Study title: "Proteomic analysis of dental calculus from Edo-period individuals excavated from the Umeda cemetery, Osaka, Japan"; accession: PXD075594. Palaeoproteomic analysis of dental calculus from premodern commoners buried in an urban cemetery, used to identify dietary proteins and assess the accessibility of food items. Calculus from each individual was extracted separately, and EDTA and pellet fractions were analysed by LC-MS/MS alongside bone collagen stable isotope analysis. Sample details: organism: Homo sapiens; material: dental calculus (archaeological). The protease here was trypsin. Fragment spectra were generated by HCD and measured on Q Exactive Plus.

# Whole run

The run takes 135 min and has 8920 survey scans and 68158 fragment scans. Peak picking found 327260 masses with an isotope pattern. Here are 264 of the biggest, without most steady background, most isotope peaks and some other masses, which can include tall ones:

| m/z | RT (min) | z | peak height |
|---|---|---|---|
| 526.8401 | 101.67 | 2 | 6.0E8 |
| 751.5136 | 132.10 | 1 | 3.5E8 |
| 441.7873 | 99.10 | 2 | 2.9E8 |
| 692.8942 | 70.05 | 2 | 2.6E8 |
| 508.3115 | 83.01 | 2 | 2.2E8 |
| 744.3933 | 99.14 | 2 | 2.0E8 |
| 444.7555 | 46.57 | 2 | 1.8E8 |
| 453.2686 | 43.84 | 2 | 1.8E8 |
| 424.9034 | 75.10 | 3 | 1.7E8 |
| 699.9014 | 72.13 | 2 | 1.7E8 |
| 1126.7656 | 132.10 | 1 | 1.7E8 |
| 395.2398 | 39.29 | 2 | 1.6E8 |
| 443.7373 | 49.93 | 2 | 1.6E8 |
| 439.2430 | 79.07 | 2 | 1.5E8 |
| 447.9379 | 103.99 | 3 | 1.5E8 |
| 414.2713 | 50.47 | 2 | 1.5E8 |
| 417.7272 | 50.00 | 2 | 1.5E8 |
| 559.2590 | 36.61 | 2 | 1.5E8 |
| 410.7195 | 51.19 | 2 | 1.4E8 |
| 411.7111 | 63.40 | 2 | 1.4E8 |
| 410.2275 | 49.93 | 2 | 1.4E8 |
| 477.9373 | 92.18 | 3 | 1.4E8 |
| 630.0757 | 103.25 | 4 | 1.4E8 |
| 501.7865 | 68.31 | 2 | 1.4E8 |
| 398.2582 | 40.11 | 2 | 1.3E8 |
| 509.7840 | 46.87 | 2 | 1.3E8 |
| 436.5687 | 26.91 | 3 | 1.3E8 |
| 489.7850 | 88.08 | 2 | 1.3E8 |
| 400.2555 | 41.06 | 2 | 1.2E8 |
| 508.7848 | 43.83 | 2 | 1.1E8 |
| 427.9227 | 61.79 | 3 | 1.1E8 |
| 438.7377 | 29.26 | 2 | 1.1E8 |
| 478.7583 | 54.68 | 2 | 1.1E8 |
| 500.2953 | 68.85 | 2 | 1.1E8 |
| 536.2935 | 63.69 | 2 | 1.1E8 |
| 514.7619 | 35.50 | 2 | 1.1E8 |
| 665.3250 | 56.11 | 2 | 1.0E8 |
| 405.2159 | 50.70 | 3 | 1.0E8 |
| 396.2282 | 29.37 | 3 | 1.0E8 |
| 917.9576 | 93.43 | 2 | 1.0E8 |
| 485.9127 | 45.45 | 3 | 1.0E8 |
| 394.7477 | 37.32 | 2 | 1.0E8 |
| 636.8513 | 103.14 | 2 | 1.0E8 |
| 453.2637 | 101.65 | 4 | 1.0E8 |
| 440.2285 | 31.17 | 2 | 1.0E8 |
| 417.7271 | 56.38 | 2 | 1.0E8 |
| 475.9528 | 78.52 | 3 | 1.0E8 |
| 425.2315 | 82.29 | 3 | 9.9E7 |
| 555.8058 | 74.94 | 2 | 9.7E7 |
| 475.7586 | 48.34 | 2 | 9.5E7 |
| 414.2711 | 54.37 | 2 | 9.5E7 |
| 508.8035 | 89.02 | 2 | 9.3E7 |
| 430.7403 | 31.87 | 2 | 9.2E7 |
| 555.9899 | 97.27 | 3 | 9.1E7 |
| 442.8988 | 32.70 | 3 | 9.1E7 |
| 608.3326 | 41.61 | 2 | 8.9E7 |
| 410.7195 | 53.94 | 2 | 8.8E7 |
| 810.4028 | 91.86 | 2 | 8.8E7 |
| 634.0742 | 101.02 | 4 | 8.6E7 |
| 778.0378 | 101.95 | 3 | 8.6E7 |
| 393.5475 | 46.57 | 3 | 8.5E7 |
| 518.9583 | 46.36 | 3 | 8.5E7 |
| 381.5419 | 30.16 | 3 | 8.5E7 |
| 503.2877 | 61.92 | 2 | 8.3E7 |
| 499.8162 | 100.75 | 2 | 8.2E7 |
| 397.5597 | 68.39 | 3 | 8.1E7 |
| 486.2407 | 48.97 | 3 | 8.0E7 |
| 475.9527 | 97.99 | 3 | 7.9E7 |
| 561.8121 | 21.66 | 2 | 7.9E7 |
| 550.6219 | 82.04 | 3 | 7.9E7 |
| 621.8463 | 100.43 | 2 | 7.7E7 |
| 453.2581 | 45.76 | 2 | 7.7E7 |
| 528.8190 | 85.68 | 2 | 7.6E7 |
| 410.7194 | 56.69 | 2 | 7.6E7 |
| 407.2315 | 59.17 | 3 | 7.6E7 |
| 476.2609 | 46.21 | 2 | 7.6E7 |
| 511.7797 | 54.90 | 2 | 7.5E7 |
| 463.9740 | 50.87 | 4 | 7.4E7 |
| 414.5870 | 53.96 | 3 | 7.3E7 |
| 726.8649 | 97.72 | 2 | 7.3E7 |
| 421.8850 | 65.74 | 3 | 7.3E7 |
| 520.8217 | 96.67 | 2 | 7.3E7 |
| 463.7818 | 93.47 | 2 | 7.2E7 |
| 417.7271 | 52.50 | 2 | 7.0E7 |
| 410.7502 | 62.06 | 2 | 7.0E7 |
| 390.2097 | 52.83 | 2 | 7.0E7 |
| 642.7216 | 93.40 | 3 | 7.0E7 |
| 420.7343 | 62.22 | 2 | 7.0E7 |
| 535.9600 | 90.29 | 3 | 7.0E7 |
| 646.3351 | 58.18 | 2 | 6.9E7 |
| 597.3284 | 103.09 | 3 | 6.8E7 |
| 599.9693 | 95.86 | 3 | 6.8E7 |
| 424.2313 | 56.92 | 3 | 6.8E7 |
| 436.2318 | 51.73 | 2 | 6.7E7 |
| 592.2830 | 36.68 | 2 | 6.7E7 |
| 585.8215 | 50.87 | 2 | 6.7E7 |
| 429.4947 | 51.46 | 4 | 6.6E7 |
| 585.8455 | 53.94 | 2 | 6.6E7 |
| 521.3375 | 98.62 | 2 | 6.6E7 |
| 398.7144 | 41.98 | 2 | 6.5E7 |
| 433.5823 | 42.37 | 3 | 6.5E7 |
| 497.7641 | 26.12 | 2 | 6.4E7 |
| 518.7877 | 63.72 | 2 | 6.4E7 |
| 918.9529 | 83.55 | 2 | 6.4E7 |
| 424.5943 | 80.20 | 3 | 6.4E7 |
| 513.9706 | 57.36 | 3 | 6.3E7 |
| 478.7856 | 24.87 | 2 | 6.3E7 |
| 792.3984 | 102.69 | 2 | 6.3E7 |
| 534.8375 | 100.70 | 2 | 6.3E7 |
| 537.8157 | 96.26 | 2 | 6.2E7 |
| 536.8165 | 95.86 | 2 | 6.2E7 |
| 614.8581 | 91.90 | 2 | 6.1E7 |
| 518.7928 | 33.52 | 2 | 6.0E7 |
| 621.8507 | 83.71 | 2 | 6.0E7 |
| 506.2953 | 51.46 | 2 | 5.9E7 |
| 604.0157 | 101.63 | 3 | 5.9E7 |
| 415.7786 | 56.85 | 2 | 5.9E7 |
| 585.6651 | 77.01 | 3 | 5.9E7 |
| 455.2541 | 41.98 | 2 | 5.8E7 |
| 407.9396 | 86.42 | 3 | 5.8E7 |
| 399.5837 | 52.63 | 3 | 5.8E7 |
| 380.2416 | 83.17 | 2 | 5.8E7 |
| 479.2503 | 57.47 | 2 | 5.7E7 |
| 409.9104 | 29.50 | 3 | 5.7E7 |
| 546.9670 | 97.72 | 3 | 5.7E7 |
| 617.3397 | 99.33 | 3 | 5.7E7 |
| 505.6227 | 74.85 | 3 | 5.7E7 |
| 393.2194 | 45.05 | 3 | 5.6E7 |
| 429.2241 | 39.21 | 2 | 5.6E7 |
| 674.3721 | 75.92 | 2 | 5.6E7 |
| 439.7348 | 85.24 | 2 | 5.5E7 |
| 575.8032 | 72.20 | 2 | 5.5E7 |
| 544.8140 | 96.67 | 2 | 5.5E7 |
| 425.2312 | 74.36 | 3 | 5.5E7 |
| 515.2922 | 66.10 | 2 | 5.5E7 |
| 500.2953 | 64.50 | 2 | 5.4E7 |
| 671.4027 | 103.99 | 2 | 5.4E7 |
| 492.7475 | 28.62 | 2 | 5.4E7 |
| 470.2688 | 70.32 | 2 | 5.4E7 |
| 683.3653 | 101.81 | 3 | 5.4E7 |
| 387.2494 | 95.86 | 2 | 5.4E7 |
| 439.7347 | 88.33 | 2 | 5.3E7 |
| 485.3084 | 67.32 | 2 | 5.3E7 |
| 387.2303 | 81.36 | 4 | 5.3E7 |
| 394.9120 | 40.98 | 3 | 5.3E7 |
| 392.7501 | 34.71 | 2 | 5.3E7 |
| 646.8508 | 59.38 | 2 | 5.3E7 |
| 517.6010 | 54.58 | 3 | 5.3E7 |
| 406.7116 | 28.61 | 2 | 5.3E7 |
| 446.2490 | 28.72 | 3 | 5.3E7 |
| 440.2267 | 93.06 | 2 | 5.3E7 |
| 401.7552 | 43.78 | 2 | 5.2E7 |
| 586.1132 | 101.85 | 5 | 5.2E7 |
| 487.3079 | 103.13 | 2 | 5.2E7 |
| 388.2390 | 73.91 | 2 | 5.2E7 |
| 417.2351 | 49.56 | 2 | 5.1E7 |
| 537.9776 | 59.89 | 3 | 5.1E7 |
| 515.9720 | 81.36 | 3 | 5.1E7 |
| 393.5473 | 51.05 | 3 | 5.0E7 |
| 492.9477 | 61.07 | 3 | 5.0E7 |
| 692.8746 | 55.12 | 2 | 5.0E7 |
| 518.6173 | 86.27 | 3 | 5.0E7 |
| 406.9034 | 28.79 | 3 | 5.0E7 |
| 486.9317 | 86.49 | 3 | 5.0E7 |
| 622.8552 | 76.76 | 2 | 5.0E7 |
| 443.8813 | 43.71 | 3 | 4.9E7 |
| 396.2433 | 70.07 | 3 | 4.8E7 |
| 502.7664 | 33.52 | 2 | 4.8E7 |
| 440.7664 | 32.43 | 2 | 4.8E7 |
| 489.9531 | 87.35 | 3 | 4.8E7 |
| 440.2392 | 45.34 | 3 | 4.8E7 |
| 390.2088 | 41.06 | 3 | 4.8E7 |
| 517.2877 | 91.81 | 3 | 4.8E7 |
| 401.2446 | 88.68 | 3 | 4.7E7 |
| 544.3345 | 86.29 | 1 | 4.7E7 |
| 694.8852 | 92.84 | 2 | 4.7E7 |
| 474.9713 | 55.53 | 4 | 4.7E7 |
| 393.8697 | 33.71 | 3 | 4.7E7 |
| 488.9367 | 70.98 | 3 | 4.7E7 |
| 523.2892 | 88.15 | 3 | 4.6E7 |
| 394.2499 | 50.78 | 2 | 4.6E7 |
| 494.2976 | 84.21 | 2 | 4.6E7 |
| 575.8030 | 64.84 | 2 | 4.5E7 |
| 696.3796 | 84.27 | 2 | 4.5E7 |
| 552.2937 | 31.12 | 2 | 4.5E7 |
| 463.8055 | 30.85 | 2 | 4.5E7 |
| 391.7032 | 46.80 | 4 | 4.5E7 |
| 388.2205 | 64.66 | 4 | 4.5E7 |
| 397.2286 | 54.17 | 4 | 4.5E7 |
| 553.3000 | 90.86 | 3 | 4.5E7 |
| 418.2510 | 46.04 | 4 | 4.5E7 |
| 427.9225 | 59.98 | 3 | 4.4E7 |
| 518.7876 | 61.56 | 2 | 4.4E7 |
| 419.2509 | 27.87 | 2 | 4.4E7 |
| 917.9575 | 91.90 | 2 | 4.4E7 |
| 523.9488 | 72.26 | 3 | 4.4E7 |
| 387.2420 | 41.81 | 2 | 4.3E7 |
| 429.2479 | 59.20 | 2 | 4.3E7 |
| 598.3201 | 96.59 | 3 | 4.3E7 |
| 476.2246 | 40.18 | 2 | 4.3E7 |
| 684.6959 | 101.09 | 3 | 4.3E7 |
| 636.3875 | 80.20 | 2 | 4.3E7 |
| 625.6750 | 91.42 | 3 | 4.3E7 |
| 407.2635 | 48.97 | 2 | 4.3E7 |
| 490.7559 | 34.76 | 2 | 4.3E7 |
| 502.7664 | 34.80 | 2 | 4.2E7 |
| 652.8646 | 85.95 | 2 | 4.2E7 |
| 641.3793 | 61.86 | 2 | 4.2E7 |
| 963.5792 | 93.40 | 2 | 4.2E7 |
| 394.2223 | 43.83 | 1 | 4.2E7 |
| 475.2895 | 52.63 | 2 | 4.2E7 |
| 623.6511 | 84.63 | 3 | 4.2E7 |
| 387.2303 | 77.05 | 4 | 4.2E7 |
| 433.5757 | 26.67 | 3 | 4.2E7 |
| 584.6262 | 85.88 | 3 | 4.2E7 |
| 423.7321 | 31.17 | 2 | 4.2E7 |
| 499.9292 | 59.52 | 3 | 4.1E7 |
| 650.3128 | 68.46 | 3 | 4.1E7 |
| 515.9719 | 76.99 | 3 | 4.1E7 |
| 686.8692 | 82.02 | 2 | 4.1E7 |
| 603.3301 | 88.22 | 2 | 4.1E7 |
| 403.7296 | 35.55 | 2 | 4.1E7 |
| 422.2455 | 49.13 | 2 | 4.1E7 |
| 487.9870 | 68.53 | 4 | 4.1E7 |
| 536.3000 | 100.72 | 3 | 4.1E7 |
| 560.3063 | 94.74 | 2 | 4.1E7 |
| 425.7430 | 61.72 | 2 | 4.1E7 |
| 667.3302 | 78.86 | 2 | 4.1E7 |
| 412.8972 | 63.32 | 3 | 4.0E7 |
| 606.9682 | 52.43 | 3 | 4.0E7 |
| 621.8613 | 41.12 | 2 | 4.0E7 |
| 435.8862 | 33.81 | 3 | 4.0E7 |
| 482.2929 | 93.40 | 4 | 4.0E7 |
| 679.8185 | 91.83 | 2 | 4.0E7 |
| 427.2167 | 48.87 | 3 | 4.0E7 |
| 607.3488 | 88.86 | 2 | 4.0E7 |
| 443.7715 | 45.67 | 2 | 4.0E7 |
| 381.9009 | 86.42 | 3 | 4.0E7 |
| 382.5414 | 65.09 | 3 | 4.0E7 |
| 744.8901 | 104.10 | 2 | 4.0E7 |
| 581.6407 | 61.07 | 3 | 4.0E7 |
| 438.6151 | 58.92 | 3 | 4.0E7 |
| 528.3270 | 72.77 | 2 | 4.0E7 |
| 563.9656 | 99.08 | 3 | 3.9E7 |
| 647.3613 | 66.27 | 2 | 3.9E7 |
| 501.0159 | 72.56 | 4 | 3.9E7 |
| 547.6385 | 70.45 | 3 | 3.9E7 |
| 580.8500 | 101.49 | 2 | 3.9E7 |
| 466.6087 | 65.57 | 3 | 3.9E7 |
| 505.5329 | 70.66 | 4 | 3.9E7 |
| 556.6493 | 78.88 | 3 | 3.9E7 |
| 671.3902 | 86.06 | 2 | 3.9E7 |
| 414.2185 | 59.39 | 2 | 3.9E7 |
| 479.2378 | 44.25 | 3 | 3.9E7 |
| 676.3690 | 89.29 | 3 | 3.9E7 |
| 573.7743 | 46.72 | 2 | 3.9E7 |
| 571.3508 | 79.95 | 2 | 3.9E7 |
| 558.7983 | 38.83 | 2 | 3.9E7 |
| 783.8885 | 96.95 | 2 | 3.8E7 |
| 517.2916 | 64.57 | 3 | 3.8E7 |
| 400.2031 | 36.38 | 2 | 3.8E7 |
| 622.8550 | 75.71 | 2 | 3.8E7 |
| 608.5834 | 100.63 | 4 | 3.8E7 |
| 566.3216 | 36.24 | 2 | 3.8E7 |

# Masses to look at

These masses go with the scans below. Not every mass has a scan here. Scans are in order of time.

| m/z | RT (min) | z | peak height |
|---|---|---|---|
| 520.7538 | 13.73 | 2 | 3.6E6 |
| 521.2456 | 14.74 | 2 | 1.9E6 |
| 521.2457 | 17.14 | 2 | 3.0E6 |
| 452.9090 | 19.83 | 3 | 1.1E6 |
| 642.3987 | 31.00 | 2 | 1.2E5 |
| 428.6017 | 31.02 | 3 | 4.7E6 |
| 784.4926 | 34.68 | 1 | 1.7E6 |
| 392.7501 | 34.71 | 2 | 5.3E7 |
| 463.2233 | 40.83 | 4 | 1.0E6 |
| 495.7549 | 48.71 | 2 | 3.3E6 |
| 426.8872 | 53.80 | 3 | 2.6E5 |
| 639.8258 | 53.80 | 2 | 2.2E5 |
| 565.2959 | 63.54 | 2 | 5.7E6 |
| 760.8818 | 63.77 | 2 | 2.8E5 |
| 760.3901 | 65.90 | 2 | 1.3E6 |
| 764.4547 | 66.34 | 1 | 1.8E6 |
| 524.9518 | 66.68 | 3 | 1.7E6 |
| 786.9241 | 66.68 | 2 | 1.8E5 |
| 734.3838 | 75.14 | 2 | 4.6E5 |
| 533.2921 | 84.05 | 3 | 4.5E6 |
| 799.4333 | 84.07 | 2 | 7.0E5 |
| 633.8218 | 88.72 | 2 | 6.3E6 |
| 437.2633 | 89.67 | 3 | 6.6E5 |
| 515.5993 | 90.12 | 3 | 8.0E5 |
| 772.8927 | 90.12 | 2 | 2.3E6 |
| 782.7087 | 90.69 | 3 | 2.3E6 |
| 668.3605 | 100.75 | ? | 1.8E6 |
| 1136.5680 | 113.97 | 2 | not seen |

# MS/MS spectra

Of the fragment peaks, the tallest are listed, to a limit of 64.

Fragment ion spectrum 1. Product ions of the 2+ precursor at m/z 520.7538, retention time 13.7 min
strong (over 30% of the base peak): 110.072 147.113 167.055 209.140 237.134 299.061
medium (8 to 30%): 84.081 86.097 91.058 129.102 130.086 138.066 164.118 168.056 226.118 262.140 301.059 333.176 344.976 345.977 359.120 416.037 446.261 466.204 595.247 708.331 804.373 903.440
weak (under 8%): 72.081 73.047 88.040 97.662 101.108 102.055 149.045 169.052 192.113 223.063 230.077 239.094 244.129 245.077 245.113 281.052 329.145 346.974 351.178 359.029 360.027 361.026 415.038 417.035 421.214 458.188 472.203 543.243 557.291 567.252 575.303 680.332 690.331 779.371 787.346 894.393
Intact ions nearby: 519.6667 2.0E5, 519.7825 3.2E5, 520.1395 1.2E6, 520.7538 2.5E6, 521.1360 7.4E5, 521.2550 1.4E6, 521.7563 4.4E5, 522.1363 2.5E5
Best match: HVNN[Deamidated]EIADK
Confidence: 0.99
Ions assigned: 72.081 = immonium V, 84.081 = immonium K-NH3, 86.097 = immonium L/I, 88.040 = immonium D, 101.108 = immonium K, 102.055 = immonium E, 110.072 = immonium H, 129.102 = y1-H2O, 130.086 = y1-NH3, 147.113 = y1, 209.140 = a2, 230.077 = int NN[Deamidated], 237.134 = b2, 244.129 = y2-H2O, 245.077 = int N[Deamidated]E, 245.113 = y2-NH3, 262.140 = y2, 329.145 = int VNN[Deamidated], 333.176 = y3, 351.178 = b3, 359.120 = int NN[Deamidated]E, 446.261 = y4, 458.188 = int VNN[Deamidated]E, 466.204 = b4, 472.203 = int NN[Deamidated]EI, 557.291 = y5-H2O, 567.252 = a5, 575.303 = y5, 595.247 = b5, 680.332 = a6, 690.331 = y6, 708.331 = b6, 779.371 = b7, 787.346 = y7-NH3, 804.373 = y7, 894.393 = b8, 903.440 = y8

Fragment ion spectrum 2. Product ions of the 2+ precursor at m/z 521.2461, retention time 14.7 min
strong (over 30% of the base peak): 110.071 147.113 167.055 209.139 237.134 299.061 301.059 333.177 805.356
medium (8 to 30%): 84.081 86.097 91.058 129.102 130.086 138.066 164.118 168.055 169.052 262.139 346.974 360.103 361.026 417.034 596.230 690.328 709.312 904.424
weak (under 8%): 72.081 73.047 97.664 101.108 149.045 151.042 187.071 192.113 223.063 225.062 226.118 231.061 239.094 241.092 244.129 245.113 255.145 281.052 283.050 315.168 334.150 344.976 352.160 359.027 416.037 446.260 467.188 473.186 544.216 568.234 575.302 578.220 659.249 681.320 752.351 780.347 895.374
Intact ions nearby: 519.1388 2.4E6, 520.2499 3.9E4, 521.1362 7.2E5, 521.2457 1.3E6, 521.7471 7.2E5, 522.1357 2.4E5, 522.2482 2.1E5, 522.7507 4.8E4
Against scan 1, this peptide measures about 0.98 Da heavier. Recurring here: that scan's b2, y1, y2, y3, y4, y5 and y6. Shifted by that mass: scan 1's b3 to 352.160, b4 to 467.188, b5 to 596.230, b6 to 709.312, b7 to 780.347.
Best match: HVN[Deamidated]N[Deamidated]EIADK
Confidence: 0.99
Ions assigned: 72.081 = immonium V, 84.081 = immonium K-NH3, 86.097 = immonium L/I, 101.108 = immonium K, 110.071 = immonium H, 129.102 = y1-H2O, 130.086 = y1-NH3, 147.113 = y1, 187.071 = int AD, 209.139 = a2, 231.061 = int N[Deamidated]N[Deamidated], 237.134 = b2, 244.129 = y2-H2O, 245.113 = y2-NH3, 262.139 = y2, 315.168 = y3-H2O, 333.177 = y3, 334.150 = b3-H2O, 352.160 = b3, 360.103 = int N[Deamidated]N[Deamidated]E, 446.260 = y4, 467.188 = b4, 473.186 = int N[Deamidated]N[Deamidated]EI, 568.234 = a5, 575.302 = y5, 578.220 = b5-H2O, 596.230 = b5, 681.320 = a6, 690.328 = y6, 709.312 = b6, 752.351 = a7, 780.347 = b7, 805.356 = y7, 895.374 = b8, 904.424 = y8

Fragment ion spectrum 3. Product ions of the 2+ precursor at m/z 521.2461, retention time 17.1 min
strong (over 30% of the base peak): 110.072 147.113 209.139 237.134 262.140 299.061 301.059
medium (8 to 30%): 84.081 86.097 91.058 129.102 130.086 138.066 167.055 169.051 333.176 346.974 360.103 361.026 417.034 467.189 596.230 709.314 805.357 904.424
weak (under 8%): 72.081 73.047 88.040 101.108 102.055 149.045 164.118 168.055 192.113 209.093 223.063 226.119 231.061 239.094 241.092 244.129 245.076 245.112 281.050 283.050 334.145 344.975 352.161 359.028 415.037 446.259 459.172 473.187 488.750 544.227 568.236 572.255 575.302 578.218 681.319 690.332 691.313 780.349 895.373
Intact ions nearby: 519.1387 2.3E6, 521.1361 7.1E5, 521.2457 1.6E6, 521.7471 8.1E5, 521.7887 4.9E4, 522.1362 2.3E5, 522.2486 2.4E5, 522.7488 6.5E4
The same precursor as scan 2, but 2 min later. Recurring here: that scan's y1, y2, y3, y4, y5, y6, y7 and y8.
Best match: HVN[Deamidated]N[Deamidated]EIADK
Confidence: 0.99
Ions assigned: 72.081 = immonium V, 84.081 = immonium K-NH3, 86.097 = immonium L/I, 88.040 = immonium D, 101.108 = immonium K, 102.055 = immonium E, 110.072 = immonium H, 129.102 = y1-H2O, 130.086 = y1-NH3, 147.113 = y1, 209.139 = a2, 231.061 = int N[Deamidated]N[Deamidated], 237.134 = b2, 244.129 = y2-H2O, 245.076 = int N[Deamidated]E, 245.112 = y2-NH3, 262.140 = y2, 333.176 = y3, 352.161 = b3, 360.103 = int N[Deamidated]N[Deamidated]E, 446.259 = y4, 459.172 = int VN[Deamidated]N[Deamidated]E, 467.189 = b4, 473.187 = int N[Deamidated]N[Deamidated]EI, 568.236 = a5, 575.302 = y5, 578.218 = b5-H2O, 596.230 = b5, 681.319 = a6, 690.332 = y6, 709.314 = b6, 780.349 = b7, 805.357 = y7, 895.373 = b8, 904.424 = y8

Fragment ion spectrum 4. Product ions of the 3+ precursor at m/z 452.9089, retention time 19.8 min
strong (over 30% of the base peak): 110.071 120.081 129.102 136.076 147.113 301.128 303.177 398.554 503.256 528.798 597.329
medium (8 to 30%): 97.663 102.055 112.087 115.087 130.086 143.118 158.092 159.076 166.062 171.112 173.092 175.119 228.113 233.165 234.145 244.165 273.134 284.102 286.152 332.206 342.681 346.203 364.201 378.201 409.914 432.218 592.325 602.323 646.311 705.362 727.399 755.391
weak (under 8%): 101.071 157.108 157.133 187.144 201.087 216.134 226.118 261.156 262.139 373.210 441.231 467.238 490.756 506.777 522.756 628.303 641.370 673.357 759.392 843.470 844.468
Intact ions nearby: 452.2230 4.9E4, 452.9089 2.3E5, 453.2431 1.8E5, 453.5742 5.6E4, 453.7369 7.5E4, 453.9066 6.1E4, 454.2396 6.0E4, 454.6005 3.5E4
Best match: YHGRVAAVAEGAR
Confidence: 0.99
Ions assigned: 102.055 = immonium E, 110.071 = immonium H, 112.087 = immonium R-NH3, 136.076 = immonium Y, 143.118 = int VA-CO, 157.108 = y1-H2O, 158.092 = y1-NH3, 171.112 = int VA, 173.092 = int AE-CO, 175.119 = y1, 201.087 = int AE, 273.134 = a2, 286.152 = y3-NH3, 301.128 = b2, 303.177 = y3, 342.681 = b6++, 378.201 = b7++, 398.554 = y12+++, 432.218 = y4, 503.256 = y5, 528.798 = y11++, 597.329 = y12++, 602.323 = y6, 673.357 = y7, 727.399 = a7, 755.391 = b7, 843.470 = y9, 844.468 = y9 isotope

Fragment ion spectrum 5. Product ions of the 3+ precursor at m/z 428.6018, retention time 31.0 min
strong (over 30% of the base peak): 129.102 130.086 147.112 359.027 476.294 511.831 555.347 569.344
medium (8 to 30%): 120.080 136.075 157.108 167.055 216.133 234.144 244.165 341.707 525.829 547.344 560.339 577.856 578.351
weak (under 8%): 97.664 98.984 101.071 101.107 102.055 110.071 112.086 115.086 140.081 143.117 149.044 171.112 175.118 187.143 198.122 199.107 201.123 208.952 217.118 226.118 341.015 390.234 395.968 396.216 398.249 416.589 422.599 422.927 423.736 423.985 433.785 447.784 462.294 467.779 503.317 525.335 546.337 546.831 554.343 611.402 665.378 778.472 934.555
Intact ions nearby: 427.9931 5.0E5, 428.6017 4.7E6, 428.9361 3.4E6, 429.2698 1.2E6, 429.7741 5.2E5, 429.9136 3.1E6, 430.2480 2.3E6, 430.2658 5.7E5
Best match: RQLAGRIVGVSK
Confidence: 0.99
Ions assigned: 101.071 = immonium Q, 101.107 = immonium K, 112.086 = immonium R-NH3, 129.102 = y1-H2O, 130.086 = y1-NH3, 147.112 = y1, 216.133 = y2-H2O, 217.118 = y2-NH3, 234.144 = y2, 341.707 = b6++, 390.234 = y4, 398.249 = b3, 422.599 = precursor-H2O+++, 422.927 = precursor-NH3+++, 447.784 = b8++, 467.779 = b9-NH3++, 476.294 = b9++, 525.829 = b10++, 560.339 = b11-H2O++, 569.344 = b11++, 665.378 = b6-NH3, 778.472 = b7-NH3, 934.555 = b9-NH3

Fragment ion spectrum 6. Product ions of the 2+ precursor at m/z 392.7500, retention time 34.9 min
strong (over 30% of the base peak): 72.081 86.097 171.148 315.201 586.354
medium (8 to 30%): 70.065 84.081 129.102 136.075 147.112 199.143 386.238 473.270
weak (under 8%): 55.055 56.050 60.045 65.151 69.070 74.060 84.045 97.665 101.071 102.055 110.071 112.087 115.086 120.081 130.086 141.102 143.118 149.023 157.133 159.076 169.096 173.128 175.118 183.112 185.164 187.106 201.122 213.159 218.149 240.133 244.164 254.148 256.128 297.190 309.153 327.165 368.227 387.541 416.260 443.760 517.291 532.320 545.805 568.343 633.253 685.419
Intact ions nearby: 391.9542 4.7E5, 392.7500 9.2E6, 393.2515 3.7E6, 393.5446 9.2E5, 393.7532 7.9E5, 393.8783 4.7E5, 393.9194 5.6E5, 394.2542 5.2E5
Best match: VVISAPAK
Confidence: 0.98
Ions assigned: 60.045 = immonium S, 70.065 = immonium P, 72.081 = immonium V, 84.081 = immonium K-NH3, 86.097 = immonium L/I, 129.102 = y1-H2O, 130.086 = y1-NH3, 141.102 = int AP-CO, 147.112 = y1, 159.076 = int SA, 169.096 = int AP, 171.148 = a2, 185.164 = int VI-CO, 199.143 = b2, 201.122 = y2-NH3, 213.159 = int VI, 218.149 = y2, 240.133 = int APA, 256.128 = int SAP, 297.190 = y3-H2O, 315.201 = y3, 327.165 = int SAPA, 368.227 = y4-H2O, 386.238 = y4, 473.270 = y5, 568.343 = y6-H2O, 586.354 = y6, 685.419 = y7

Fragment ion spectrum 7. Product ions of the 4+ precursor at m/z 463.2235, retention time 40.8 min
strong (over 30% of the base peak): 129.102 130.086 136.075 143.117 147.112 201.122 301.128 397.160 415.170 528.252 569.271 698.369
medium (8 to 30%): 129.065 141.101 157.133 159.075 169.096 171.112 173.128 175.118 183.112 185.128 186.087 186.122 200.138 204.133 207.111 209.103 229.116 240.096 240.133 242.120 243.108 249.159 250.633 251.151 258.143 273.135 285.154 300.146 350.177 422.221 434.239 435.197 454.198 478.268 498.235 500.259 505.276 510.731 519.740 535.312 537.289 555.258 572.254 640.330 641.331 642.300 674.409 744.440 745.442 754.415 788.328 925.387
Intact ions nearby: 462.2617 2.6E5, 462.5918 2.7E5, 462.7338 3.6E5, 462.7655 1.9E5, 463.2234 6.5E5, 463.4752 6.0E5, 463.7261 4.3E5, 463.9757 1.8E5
Best match: unassigned

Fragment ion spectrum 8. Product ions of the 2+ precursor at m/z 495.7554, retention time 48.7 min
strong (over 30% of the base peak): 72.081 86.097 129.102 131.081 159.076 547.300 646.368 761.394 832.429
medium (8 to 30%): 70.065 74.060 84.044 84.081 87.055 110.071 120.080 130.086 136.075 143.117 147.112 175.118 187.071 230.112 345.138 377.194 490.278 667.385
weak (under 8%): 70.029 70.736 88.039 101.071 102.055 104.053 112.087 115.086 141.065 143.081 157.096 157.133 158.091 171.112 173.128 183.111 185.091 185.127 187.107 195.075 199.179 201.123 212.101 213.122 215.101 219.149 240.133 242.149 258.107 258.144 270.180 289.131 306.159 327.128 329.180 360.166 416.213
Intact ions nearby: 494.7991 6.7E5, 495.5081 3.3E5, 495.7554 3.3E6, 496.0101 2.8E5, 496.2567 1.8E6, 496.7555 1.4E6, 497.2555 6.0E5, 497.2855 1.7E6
Best match: SAADVGIAMR
Confidence: 0.99
Ions assigned: 72.081 = immonium V, 86.097 = immonium L/I, 88.039 = immonium D, 104.053 = immonium M, 112.087 = immonium R-NH3, 115.086 = int AA-CO, 129.102 = int VG-CO, 131.081 = a2, 141.065 = b2-H2O, 143.081 = int AA, 143.117 = int GI-CO, 157.096 = int VG, 157.133 = int IA-CO, 158.091 = y1-NH3, 159.076 = b2, 171.112 = int GI, 175.118 = y1, 185.127 = int IA, 187.071 = int AD, 187.107 = int DV-CO, 212.101 = b3-H2O, 215.101 = int DV, 230.112 = b3, 242.149 = int GIA, 258.107 = int AAD, 270.180 = int VGI, 289.131 = y2-NH3, 306.159 = y2, 327.128 = b4-H2O, 345.138 = b4, 360.166 = y3-NH3, 377.194 = y3, 490.278 = y4, 547.300 = y5, 646.368 = y6, 761.394 = y7, 832.429 = y8

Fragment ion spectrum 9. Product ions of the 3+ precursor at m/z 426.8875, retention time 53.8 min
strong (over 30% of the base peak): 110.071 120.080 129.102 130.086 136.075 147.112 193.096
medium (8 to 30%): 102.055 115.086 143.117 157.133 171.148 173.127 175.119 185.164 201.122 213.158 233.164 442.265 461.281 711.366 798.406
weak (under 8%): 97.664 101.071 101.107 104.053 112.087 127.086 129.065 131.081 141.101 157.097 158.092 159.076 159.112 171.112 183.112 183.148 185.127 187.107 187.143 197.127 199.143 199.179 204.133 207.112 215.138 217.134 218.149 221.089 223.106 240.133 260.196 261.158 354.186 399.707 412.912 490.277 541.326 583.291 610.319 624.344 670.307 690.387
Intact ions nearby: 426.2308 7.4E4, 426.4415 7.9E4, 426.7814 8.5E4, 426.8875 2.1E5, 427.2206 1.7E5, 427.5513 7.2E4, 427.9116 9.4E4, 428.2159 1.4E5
Best match: GYFLSSYSARK
Confidence: 0.85
Ions assigned: 101.107 = immonium K, 112.087 = immonium R-NH3, 120.080 = immonium F, 129.102 = y1-H2O, 130.086 = y1-NH3, 131.081 = int SA-CO, 136.075 = immonium Y, 147.112 = y1, 159.076 = int SA, 173.127 = int LS-CO, 183.112 = int LS-H2O, 193.096 = a2, 201.122 = int LS, 221.089 = b2, 233.164 = int FL-CO, 261.158 = int FL, 399.707 = y7++, 461.281 = y4, 624.344 = y5, 798.406 = y7

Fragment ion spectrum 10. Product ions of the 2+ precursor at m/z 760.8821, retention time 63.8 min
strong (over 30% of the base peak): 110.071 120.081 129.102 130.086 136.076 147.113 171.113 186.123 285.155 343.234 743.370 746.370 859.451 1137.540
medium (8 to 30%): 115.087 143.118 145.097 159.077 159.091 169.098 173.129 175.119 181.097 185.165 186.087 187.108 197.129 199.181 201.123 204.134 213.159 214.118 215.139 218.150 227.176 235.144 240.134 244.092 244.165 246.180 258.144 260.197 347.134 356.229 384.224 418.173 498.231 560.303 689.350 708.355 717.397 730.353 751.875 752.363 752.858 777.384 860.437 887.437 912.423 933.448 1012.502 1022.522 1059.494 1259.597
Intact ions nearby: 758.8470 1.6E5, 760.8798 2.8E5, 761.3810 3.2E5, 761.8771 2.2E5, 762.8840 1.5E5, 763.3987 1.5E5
Best match: VANVN[Deamidated]YLGEGENIK
Confidence: 0.99
Ions assigned: 129.102 = y1-H2O, 130.086 = y1-NH3, 136.076 = immonium Y, 143.118 = a2, 147.113 = y1, 171.113 = b2, 186.087 = int AN, 186.123 = int NV-CO, 214.118 = int NV, 244.092 = int EN, 260.197 = y2, 285.155 = b3, 356.229 = y3-H2O, 384.224 = b4, 560.303 = y5, 689.350 = y6, 746.370 = y7, 751.875 = precursor-H2O++, 752.363 = precursor-NH3++, 752.858 = precursor-NH3++ isotope, 859.451 = y8, 1022.522 = y9, 1137.540 = y10

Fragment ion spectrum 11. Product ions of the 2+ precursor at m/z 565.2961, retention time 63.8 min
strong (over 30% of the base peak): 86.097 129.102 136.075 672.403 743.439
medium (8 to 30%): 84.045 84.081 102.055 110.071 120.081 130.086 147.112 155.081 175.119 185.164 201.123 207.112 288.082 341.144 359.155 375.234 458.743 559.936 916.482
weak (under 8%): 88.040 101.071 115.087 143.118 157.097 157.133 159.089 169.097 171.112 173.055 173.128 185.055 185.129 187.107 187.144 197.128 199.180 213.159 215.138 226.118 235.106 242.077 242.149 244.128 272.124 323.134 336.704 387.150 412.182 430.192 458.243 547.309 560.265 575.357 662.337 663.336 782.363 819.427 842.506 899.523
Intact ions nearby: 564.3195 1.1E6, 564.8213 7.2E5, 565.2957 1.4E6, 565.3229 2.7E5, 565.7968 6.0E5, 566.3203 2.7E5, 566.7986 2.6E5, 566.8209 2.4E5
Best match: DDGVAPSLTVR
Confidence: 0.99
Ions assigned: 86.097 = immonium L/I, 88.040 = a1, 175.119 = y1, 272.124 = int DGV, 288.082 = b3, 336.704 = y6++, 359.155 = a4, 375.234 = y3, 387.150 = b4, 672.403 = y6, 743.439 = y7, 842.506 = y8, 899.523 = y9

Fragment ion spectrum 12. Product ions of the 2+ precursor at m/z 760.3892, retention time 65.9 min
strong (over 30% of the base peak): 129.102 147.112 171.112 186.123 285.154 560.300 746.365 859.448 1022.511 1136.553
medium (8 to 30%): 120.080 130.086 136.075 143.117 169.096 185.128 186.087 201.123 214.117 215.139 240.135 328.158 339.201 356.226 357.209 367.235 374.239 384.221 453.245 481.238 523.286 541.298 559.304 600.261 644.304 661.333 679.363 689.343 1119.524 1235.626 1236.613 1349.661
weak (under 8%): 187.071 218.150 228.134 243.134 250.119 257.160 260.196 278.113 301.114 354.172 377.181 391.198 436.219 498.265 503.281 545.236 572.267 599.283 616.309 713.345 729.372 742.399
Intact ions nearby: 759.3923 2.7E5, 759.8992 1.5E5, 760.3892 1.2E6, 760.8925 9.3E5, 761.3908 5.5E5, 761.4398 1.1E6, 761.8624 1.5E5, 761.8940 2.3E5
Compared with scan 10, this peptide measures about 0.99 Da lighter. The peaks in common include scan 10's b4, y1, y2, y5, y6, y7, y8 and y9. Shifted by that mass: that scan's y10 to 1136.553.
Best match: VANVNYLGEGENIK
Confidence: 0.99
Ions assigned: 129.102 = y1-H2O, 130.086 = y1-NH3, 136.075 = immonium Y, 143.117 = a2, 147.112 = y1, 171.112 = b2, 186.087 = int AN, 186.123 = int NV-CO, 187.071 = int GE, 214.117 = int NV, 228.134 = int NI, 250.119 = int NY-CO, 257.160 = a3, 260.196 = y2, 278.113 = int NY, 285.154 = b3, 301.114 = int GEN, 328.158 = int NVN, 356.226 = y3-H2O, 357.209 = y3-NH3, 374.239 = y3, 377.181 = int VNY, 384.221 = b4, 391.198 = int NYL, 481.238 = b5-NH3, 498.265 = b5, 503.281 = y4, 560.300 = y5, 644.304 = b6-NH3, 661.333 = b6, 689.343 = y6, 746.365 = y7, 859.448 = y8, 1022.511 = y9, 1119.524 = y10-NH3, 1136.553 = y10, 1235.626 = y11, 1349.661 = y12

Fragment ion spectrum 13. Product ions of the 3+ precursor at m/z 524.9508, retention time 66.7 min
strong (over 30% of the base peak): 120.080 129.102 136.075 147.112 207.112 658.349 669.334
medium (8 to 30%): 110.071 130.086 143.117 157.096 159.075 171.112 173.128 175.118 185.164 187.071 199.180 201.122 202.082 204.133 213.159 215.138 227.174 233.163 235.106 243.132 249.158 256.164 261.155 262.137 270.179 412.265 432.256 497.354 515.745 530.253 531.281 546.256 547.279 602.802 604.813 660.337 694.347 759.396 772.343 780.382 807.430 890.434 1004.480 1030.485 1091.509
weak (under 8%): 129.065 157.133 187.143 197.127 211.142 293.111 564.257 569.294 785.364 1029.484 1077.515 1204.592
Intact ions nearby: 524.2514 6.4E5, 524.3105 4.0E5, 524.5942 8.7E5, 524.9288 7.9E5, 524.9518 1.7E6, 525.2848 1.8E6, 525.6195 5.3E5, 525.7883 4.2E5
Best match: VGVILSNMTPEERK
Confidence: 0.99
Ions assigned: 129.102 = a2, 130.086 = y1-NH3, 147.112 = y1, 157.096 = b2, 256.164 = b3, 270.179 = int GVI, 432.256 = y3, 546.256 = y9++, 602.802 = y10++, 658.349 = y5, 759.396 = y6, 890.434 = y7, 1004.480 = y8, 1091.509 = y9, 1204.592 = y10

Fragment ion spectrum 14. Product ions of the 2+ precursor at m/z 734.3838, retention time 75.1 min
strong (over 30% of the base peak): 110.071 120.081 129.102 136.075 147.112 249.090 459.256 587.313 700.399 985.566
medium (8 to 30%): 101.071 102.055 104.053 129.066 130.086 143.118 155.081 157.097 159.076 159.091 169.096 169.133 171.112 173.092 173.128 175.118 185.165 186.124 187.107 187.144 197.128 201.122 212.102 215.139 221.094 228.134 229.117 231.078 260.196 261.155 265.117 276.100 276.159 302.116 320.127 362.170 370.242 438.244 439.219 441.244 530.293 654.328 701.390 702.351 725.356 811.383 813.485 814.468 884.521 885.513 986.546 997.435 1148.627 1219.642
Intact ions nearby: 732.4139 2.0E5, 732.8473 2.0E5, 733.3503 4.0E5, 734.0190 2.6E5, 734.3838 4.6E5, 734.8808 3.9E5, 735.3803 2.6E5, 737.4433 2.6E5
Best match: M[Oxidation]TAYTALIGAPTGGK
Confidence: 0.90
Ions assigned: 101.071 = int GA-CO, 104.053 = immonium M, 129.066 = int GA, 129.102 = y1-H2O, 130.086 = y1-NH3, 136.075 = immonium Y, 143.118 = int IG-CO, 147.112 = y1, 155.081 = int TA-H2O, 159.076 = int TG, 169.096 = int AP, 171.112 = int IG, 173.092 = int TA, 186.124 = y2-H2O, 187.107 = y2-NH3, 221.094 = a2, 231.078 = b2-H2O, 249.090 = b2, 261.155 = y3, 265.117 = int YT, 302.116 = b3-H2O, 320.127 = b3, 441.244 = y5-H2O, 459.256 = y5, 530.293 = y6, 587.313 = y7, 700.399 = y8, 813.485 = y9, 884.521 = y10, 985.566 = y11, 1148.627 = y12

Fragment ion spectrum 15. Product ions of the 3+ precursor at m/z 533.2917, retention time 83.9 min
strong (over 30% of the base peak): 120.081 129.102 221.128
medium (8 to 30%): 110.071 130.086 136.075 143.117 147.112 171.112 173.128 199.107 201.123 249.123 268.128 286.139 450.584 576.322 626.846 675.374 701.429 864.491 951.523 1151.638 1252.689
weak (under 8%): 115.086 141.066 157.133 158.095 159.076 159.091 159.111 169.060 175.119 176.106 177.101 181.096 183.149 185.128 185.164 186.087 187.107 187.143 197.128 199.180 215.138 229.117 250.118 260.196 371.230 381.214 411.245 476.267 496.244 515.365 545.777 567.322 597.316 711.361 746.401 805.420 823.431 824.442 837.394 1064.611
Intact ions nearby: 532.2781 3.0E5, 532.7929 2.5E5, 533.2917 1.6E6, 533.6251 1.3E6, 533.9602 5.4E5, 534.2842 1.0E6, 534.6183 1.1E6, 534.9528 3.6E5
Best match: TFPTSLSYGERVLK
Confidence: 0.99
Ions assigned: 120.081 = immonium F, 129.102 = y1-H2O, 130.086 = y1-NH3, 136.075 = immonium Y, 147.112 = y1, 171.112 = int PT-CO, 173.128 = int SL-CO, 181.096 = int PT-H2O, 199.107 = int PT, 201.123 = int SL, 221.128 = a2, 249.123 = b2, 260.196 = y2, 268.128 = int PTS-H2O, 286.139 = int PTS, 450.584 = y12+++, 476.267 = y8++, 515.365 = y4, 567.322 = y10-H2O++, 576.322 = y10++, 626.846 = y11++, 675.374 = y12++, 701.429 = y6, 864.491 = y7, 951.523 = y8, 1064.611 = y9, 1151.638 = y10, 1252.689 = y11

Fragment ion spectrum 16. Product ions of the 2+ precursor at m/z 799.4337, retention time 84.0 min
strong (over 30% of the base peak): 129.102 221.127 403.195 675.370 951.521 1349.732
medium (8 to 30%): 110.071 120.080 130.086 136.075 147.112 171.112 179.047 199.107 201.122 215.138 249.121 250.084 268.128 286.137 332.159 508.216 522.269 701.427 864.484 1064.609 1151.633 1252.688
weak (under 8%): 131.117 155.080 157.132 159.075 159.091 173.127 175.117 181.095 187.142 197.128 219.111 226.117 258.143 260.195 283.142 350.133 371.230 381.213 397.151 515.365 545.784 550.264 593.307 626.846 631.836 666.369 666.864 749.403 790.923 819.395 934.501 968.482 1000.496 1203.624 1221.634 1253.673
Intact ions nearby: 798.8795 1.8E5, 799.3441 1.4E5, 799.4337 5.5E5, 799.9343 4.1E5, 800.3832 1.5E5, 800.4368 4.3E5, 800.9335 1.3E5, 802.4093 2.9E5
The same neutral mass as scan 15, in a different charge state and at about the same time. Recurring here: that scan's y6, y7, y8, y9, y10, y11, y11++ and y12++.
Best match: TFPTSLSYGERVLK
Confidence: 0.99
Ions assigned: 120.080 = immonium F, 129.102 = y1-H2O, 130.086 = y1-NH3, 136.075 = immonium Y, 147.112 = y1, 171.112 = int PT-CO, 173.127 = int SL-CO, 181.095 = int PT-H2O, 199.107 = int PT, 201.122 = int SL, 221.127 = a2, 249.121 = b2, 260.195 = y2, 268.128 = int PTS-H2O, 286.137 = int PTS, 350.133 = int YGE, 515.365 = y4, 626.846 = y11++, 666.369 = y12-H2O++, 666.864 = y12-NH3++, 675.370 = y12++, 701.427 = y6, 790.923 = precursor-NH3++, 864.484 = y7, 934.501 = y8-NH3, 951.521 = y8, 1064.609 = y9, 1151.633 = y10, 1252.688 = y11, 1349.732 = y12

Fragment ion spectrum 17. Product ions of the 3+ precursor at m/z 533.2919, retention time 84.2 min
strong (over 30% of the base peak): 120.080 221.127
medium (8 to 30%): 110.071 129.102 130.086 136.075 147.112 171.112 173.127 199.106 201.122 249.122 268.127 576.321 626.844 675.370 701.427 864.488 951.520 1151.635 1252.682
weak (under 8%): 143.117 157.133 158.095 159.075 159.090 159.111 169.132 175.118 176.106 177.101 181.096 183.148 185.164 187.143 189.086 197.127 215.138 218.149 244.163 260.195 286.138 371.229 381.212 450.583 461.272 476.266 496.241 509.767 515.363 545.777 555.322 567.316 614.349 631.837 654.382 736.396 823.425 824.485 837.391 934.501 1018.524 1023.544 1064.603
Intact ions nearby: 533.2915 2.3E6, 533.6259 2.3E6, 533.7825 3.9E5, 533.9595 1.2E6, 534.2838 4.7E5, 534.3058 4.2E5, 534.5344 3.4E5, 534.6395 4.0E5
Same precursor as scan 15 and at about the same time. Recurring here: scan 15's y8++, y9, y10, y10++, y11, y11++, y12++ and y12+++.
Best match: TFPTSLSYGERVLK
Confidence: 0.99
Ions assigned: 120.080 = immonium F, 129.102 = y1-H2O, 130.086 = y1-NH3, 136.075 = immonium Y, 147.112 = y1, 171.112 = int PT-CO, 173.127 = int SL-CO, 181.096 = int PT-H2O, 189.086 = int TS, 199.106 = int PT, 201.122 = int SL, 221.127 = a2, 249.122 = b2, 260.195 = y2, 268.127 = int PTS-H2O, 286.138 = int PTS, 450.583 = y12+++, 476.266 = y8++, 515.363 = y4, 567.316 = y10-H2O++, 576.321 = y10++, 626.844 = y11++, 675.370 = y12++, 701.427 = y6, 864.488 = y7, 934.501 = y8-NH3, 951.520 = y8, 1064.603 = y9, 1151.635 = y10, 1252.682 = y11

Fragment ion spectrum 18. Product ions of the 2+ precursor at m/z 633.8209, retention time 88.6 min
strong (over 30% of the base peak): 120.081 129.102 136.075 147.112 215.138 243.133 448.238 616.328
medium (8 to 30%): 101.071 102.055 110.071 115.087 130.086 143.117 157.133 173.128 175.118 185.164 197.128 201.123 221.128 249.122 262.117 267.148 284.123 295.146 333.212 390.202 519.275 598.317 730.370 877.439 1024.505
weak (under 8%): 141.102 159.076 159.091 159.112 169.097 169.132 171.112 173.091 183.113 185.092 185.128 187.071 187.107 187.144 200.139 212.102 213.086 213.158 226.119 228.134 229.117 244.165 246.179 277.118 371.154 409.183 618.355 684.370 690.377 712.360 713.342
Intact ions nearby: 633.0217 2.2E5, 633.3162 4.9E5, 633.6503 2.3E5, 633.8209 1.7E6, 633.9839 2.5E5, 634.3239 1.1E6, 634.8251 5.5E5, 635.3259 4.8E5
Best match: LEFFNPAN[Deamidated]SVK
Confidence: 0.99
Ions assigned: 102.055 = immonium E, 120.081 = immonium F, 129.102 = y1-H2O, 130.086 = y1-NH3, 141.102 = int PA-CO, 147.112 = y1, 159.076 = int AN[Deamidated]-CO, 159.112 = int SV-CO, 169.097 = int PA, 187.071 = int AN[Deamidated], 187.107 = int SV, 212.102 = int NP, 215.138 = a2, 243.133 = b2, 246.179 = y2, 249.122 = int EF-CO, 262.117 = int FN, 267.148 = int FF-CO, 277.118 = int EF, 284.123 = int PAN[Deamidated], 295.146 = int FF, 333.212 = y3, 371.154 = int PAN[Deamidated]S, 390.202 = b3, 409.183 = int FFN, 448.238 = y4, 519.275 = y5, 598.317 = y6-H2O, 616.328 = y6, 712.360 = y7-H2O, 713.342 = y7-NH3, 730.370 = y7, 877.439 = y8, 1024.505 = y9

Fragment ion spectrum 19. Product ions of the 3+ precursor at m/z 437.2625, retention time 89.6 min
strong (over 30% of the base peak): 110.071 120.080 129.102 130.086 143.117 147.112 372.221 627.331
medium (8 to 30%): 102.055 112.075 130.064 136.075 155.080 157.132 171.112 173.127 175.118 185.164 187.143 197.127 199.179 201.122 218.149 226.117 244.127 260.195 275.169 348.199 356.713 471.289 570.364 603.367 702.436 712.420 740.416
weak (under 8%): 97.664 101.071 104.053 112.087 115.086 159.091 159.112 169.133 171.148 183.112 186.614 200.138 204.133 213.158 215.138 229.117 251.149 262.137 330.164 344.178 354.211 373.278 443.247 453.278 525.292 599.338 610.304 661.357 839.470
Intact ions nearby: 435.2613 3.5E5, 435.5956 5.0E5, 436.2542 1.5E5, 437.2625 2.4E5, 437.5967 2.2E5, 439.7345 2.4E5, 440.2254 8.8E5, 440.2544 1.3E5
Best match: GIRWNIVVPGAK
Confidence: 0.99
Ions assigned: 112.087 = immonium R-NH3, 129.102 = y1-H2O, 130.086 = y1-NH3, 143.117 = a2, 147.112 = y1, 159.091 = immonium W, 171.112 = b2, 186.614 = y4++, 200.138 = y2-H2O, 201.122 = y2-NH3, 218.149 = y2, 226.117 = int PGA, 275.169 = y3, 354.211 = y4-H2O, 372.221 = y4, 471.289 = y5, 599.338 = a5, 610.304 = b5-NH3, 627.331 = b5, 712.420 = a6, 740.416 = b6

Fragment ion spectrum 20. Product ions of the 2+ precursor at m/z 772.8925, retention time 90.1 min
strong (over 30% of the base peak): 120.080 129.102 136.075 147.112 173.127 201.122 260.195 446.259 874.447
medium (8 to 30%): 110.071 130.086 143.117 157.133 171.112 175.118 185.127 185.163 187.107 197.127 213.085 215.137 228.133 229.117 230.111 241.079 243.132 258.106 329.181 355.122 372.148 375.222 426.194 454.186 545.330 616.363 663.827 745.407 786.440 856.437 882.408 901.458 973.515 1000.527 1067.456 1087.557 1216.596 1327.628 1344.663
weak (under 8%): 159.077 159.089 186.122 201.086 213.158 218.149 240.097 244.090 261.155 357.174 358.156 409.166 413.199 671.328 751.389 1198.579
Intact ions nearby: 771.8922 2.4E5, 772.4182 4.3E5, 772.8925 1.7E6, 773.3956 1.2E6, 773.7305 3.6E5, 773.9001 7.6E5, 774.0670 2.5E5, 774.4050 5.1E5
Best match: TVQENVEEAVADIK
Confidence: 0.95
Ions assigned: 129.102 = y1-H2O, 130.086 = y1-NH3, 143.117 = int AV-CO, 147.112 = y1, 171.112 = int AV, 173.127 = a2, 201.086 = int EA, 201.122 = b2, 228.133 = int VQ, 229.117 = int VE, 230.111 = int QE-CO, 240.097 = int QE-H2O, 244.090 = int EN, 258.106 = int QE, 260.195 = y2, 329.181 = b3, 357.174 = int VQE, 358.156 = int VEE, 372.148 = int QEN, 375.222 = y3, 446.259 = y4, 545.330 = y5, 616.363 = y6, 663.827 = y12-H2O++, 671.328 = b6, 745.407 = y7, 856.437 = y8-H2O, 874.447 = y8, 973.515 = y9, 1087.557 = y10, 1198.579 = y11-H2O, 1216.596 = y11, 1327.628 = y12-NH3, 1344.663 = y12

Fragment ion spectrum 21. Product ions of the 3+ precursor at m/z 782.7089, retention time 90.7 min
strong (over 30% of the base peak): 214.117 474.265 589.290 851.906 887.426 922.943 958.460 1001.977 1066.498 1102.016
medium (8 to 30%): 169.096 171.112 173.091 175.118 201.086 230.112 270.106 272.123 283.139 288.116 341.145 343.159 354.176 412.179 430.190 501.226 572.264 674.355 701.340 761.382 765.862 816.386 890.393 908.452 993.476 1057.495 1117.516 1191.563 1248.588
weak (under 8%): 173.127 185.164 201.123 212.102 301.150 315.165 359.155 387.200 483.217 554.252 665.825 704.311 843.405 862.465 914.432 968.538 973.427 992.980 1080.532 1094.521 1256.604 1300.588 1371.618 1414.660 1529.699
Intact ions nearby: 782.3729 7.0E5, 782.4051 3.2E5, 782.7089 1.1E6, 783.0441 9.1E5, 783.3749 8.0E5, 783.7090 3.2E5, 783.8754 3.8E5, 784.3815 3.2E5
Best match: AAAESAAAATEAGRNIWDDAVER selected as M+1
Confidence: 0.99
Ions assigned: 171.112 = int AV, 173.091 = int AT, 175.118 = y1, 201.086 = int AE, 212.102 = int SAA-H2O, 214.117 = b3, 230.112 = int SAA, 270.106 = int AES-H2O, 272.123 = int AAE, 288.116 = int AES, 301.150 = int SAAA, 315.165 = a4, 343.159 = b4, 359.155 = int AAES, 412.179 = b5-H2O, 430.190 = b5, 474.265 = y4, 483.217 = b6-H2O, 501.226 = b6, 554.252 = b7-H2O, 572.264 = b7, 589.290 = y5, 665.825 = y11++, 701.340 = y12++, 704.311 = y6, 765.862 = y13++, 816.386 = y14++, 851.906 = y15++, 887.426 = y16++, 890.393 = y7, 914.432 = y17-NH3++, 922.943 = y17++, 958.460 = y18++, 992.980 = y19-H2O++, 993.476 = y19-H2O++ isotope, 1001.977 = y19++, 1057.495 = y20-H2O++, 1066.498 = y20++, 1102.016 = y21++, 1117.516 = y9, 1256.604 = y10-NH3

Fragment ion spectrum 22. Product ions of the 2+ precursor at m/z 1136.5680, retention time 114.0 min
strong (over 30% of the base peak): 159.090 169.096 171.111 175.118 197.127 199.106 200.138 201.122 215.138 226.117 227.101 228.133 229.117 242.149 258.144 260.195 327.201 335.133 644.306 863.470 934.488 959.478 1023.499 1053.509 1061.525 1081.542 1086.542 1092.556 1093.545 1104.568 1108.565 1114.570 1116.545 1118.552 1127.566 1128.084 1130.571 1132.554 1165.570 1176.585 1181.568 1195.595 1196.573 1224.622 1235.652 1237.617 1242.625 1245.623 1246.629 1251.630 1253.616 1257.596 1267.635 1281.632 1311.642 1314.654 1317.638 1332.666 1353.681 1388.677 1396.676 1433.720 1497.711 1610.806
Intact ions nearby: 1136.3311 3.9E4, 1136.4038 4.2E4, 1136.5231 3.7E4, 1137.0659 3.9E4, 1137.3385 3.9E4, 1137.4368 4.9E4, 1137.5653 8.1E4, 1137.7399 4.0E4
Best match: NLVGNYITSLDM[Oxidation]AGC[Carbamidomethyl]SVTVLK selected as M+1
Confidence: 0.75
Could also be: NLVGN[Deamidated]YITSLDM[Oxidation]AGC[Carbamidomethyl]SVTVLK (prob. 0.20)
The extra dalton could be deamidation or an isotope peak.
Ions assigned, assuming the first: 200.138 = a2, 228.133 = b2, 260.195 = y2, 327.201 = b3, 335.133 = int GNY, 644.306 = b6-NH3, 863.470 = y8, 934.488 = y9, 1081.542 = y10, 1127.566 = precursor-NH3++, 1132.554 = y11-CH4SO, 1196.573 = y11, 1396.676 = y13, 1433.720 = y14-CH4SO, 1497.711 = y14, 1610.806 = y15

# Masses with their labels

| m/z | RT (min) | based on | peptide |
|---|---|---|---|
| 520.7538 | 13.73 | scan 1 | HVNN[Deamidated]EIADK |
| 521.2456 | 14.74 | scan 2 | HVN[Deamidated]N[Deamidated]EIADK |
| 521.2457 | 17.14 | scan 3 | HVN[Deamidated]N[Deamidated]EIADK |
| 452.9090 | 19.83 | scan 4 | YHGRVAAVAEGAR |
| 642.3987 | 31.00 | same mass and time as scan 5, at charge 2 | RQLAGRIVGVSK |
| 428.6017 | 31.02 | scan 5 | RQLAGRIVGVSK |
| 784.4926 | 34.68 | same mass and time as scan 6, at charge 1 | VVISAPAK |
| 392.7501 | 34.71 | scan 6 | VVISAPAK |
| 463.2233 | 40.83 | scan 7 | not assigned |
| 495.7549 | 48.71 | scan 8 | SAADVGIAMR |
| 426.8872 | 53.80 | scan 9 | GYFLSSYSARK |
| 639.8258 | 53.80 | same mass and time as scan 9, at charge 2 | GYFLSSYSARK |
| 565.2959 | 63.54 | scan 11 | DDGVAPSLTVR |
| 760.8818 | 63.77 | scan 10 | VANVN[Deamidated]YLGEGENIK |
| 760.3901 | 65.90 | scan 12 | VANVNYLGEGENIK |
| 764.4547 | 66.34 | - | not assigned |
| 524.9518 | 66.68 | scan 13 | VGVILSNMTPEERK |
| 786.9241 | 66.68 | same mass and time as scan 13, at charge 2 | VGVILSNMTPEERK |
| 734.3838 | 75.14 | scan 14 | M[Oxidation]TAYTALIGAPTGGK |
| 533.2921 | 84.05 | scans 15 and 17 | TFPTSLSYGERVLK |
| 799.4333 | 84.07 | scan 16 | TFPTSLSYGERVLK |
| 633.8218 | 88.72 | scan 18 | LEFFNPAN[Deamidated]SVK |
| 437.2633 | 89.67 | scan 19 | GIRWNIVVPGAK |
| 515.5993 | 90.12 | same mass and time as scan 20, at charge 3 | TVQENVEEAVADIK |
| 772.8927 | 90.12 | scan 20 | TVQENVEEAVADIK |
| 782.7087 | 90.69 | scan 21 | AAAESAAAATEAGRNIWDDAVER selected as M+1 |
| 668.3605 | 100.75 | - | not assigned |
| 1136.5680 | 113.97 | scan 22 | NLVGNYITSLDM[Oxidation]AGC[Carbamidomethyl]SVTVLK selected as M+1 (uncertain) |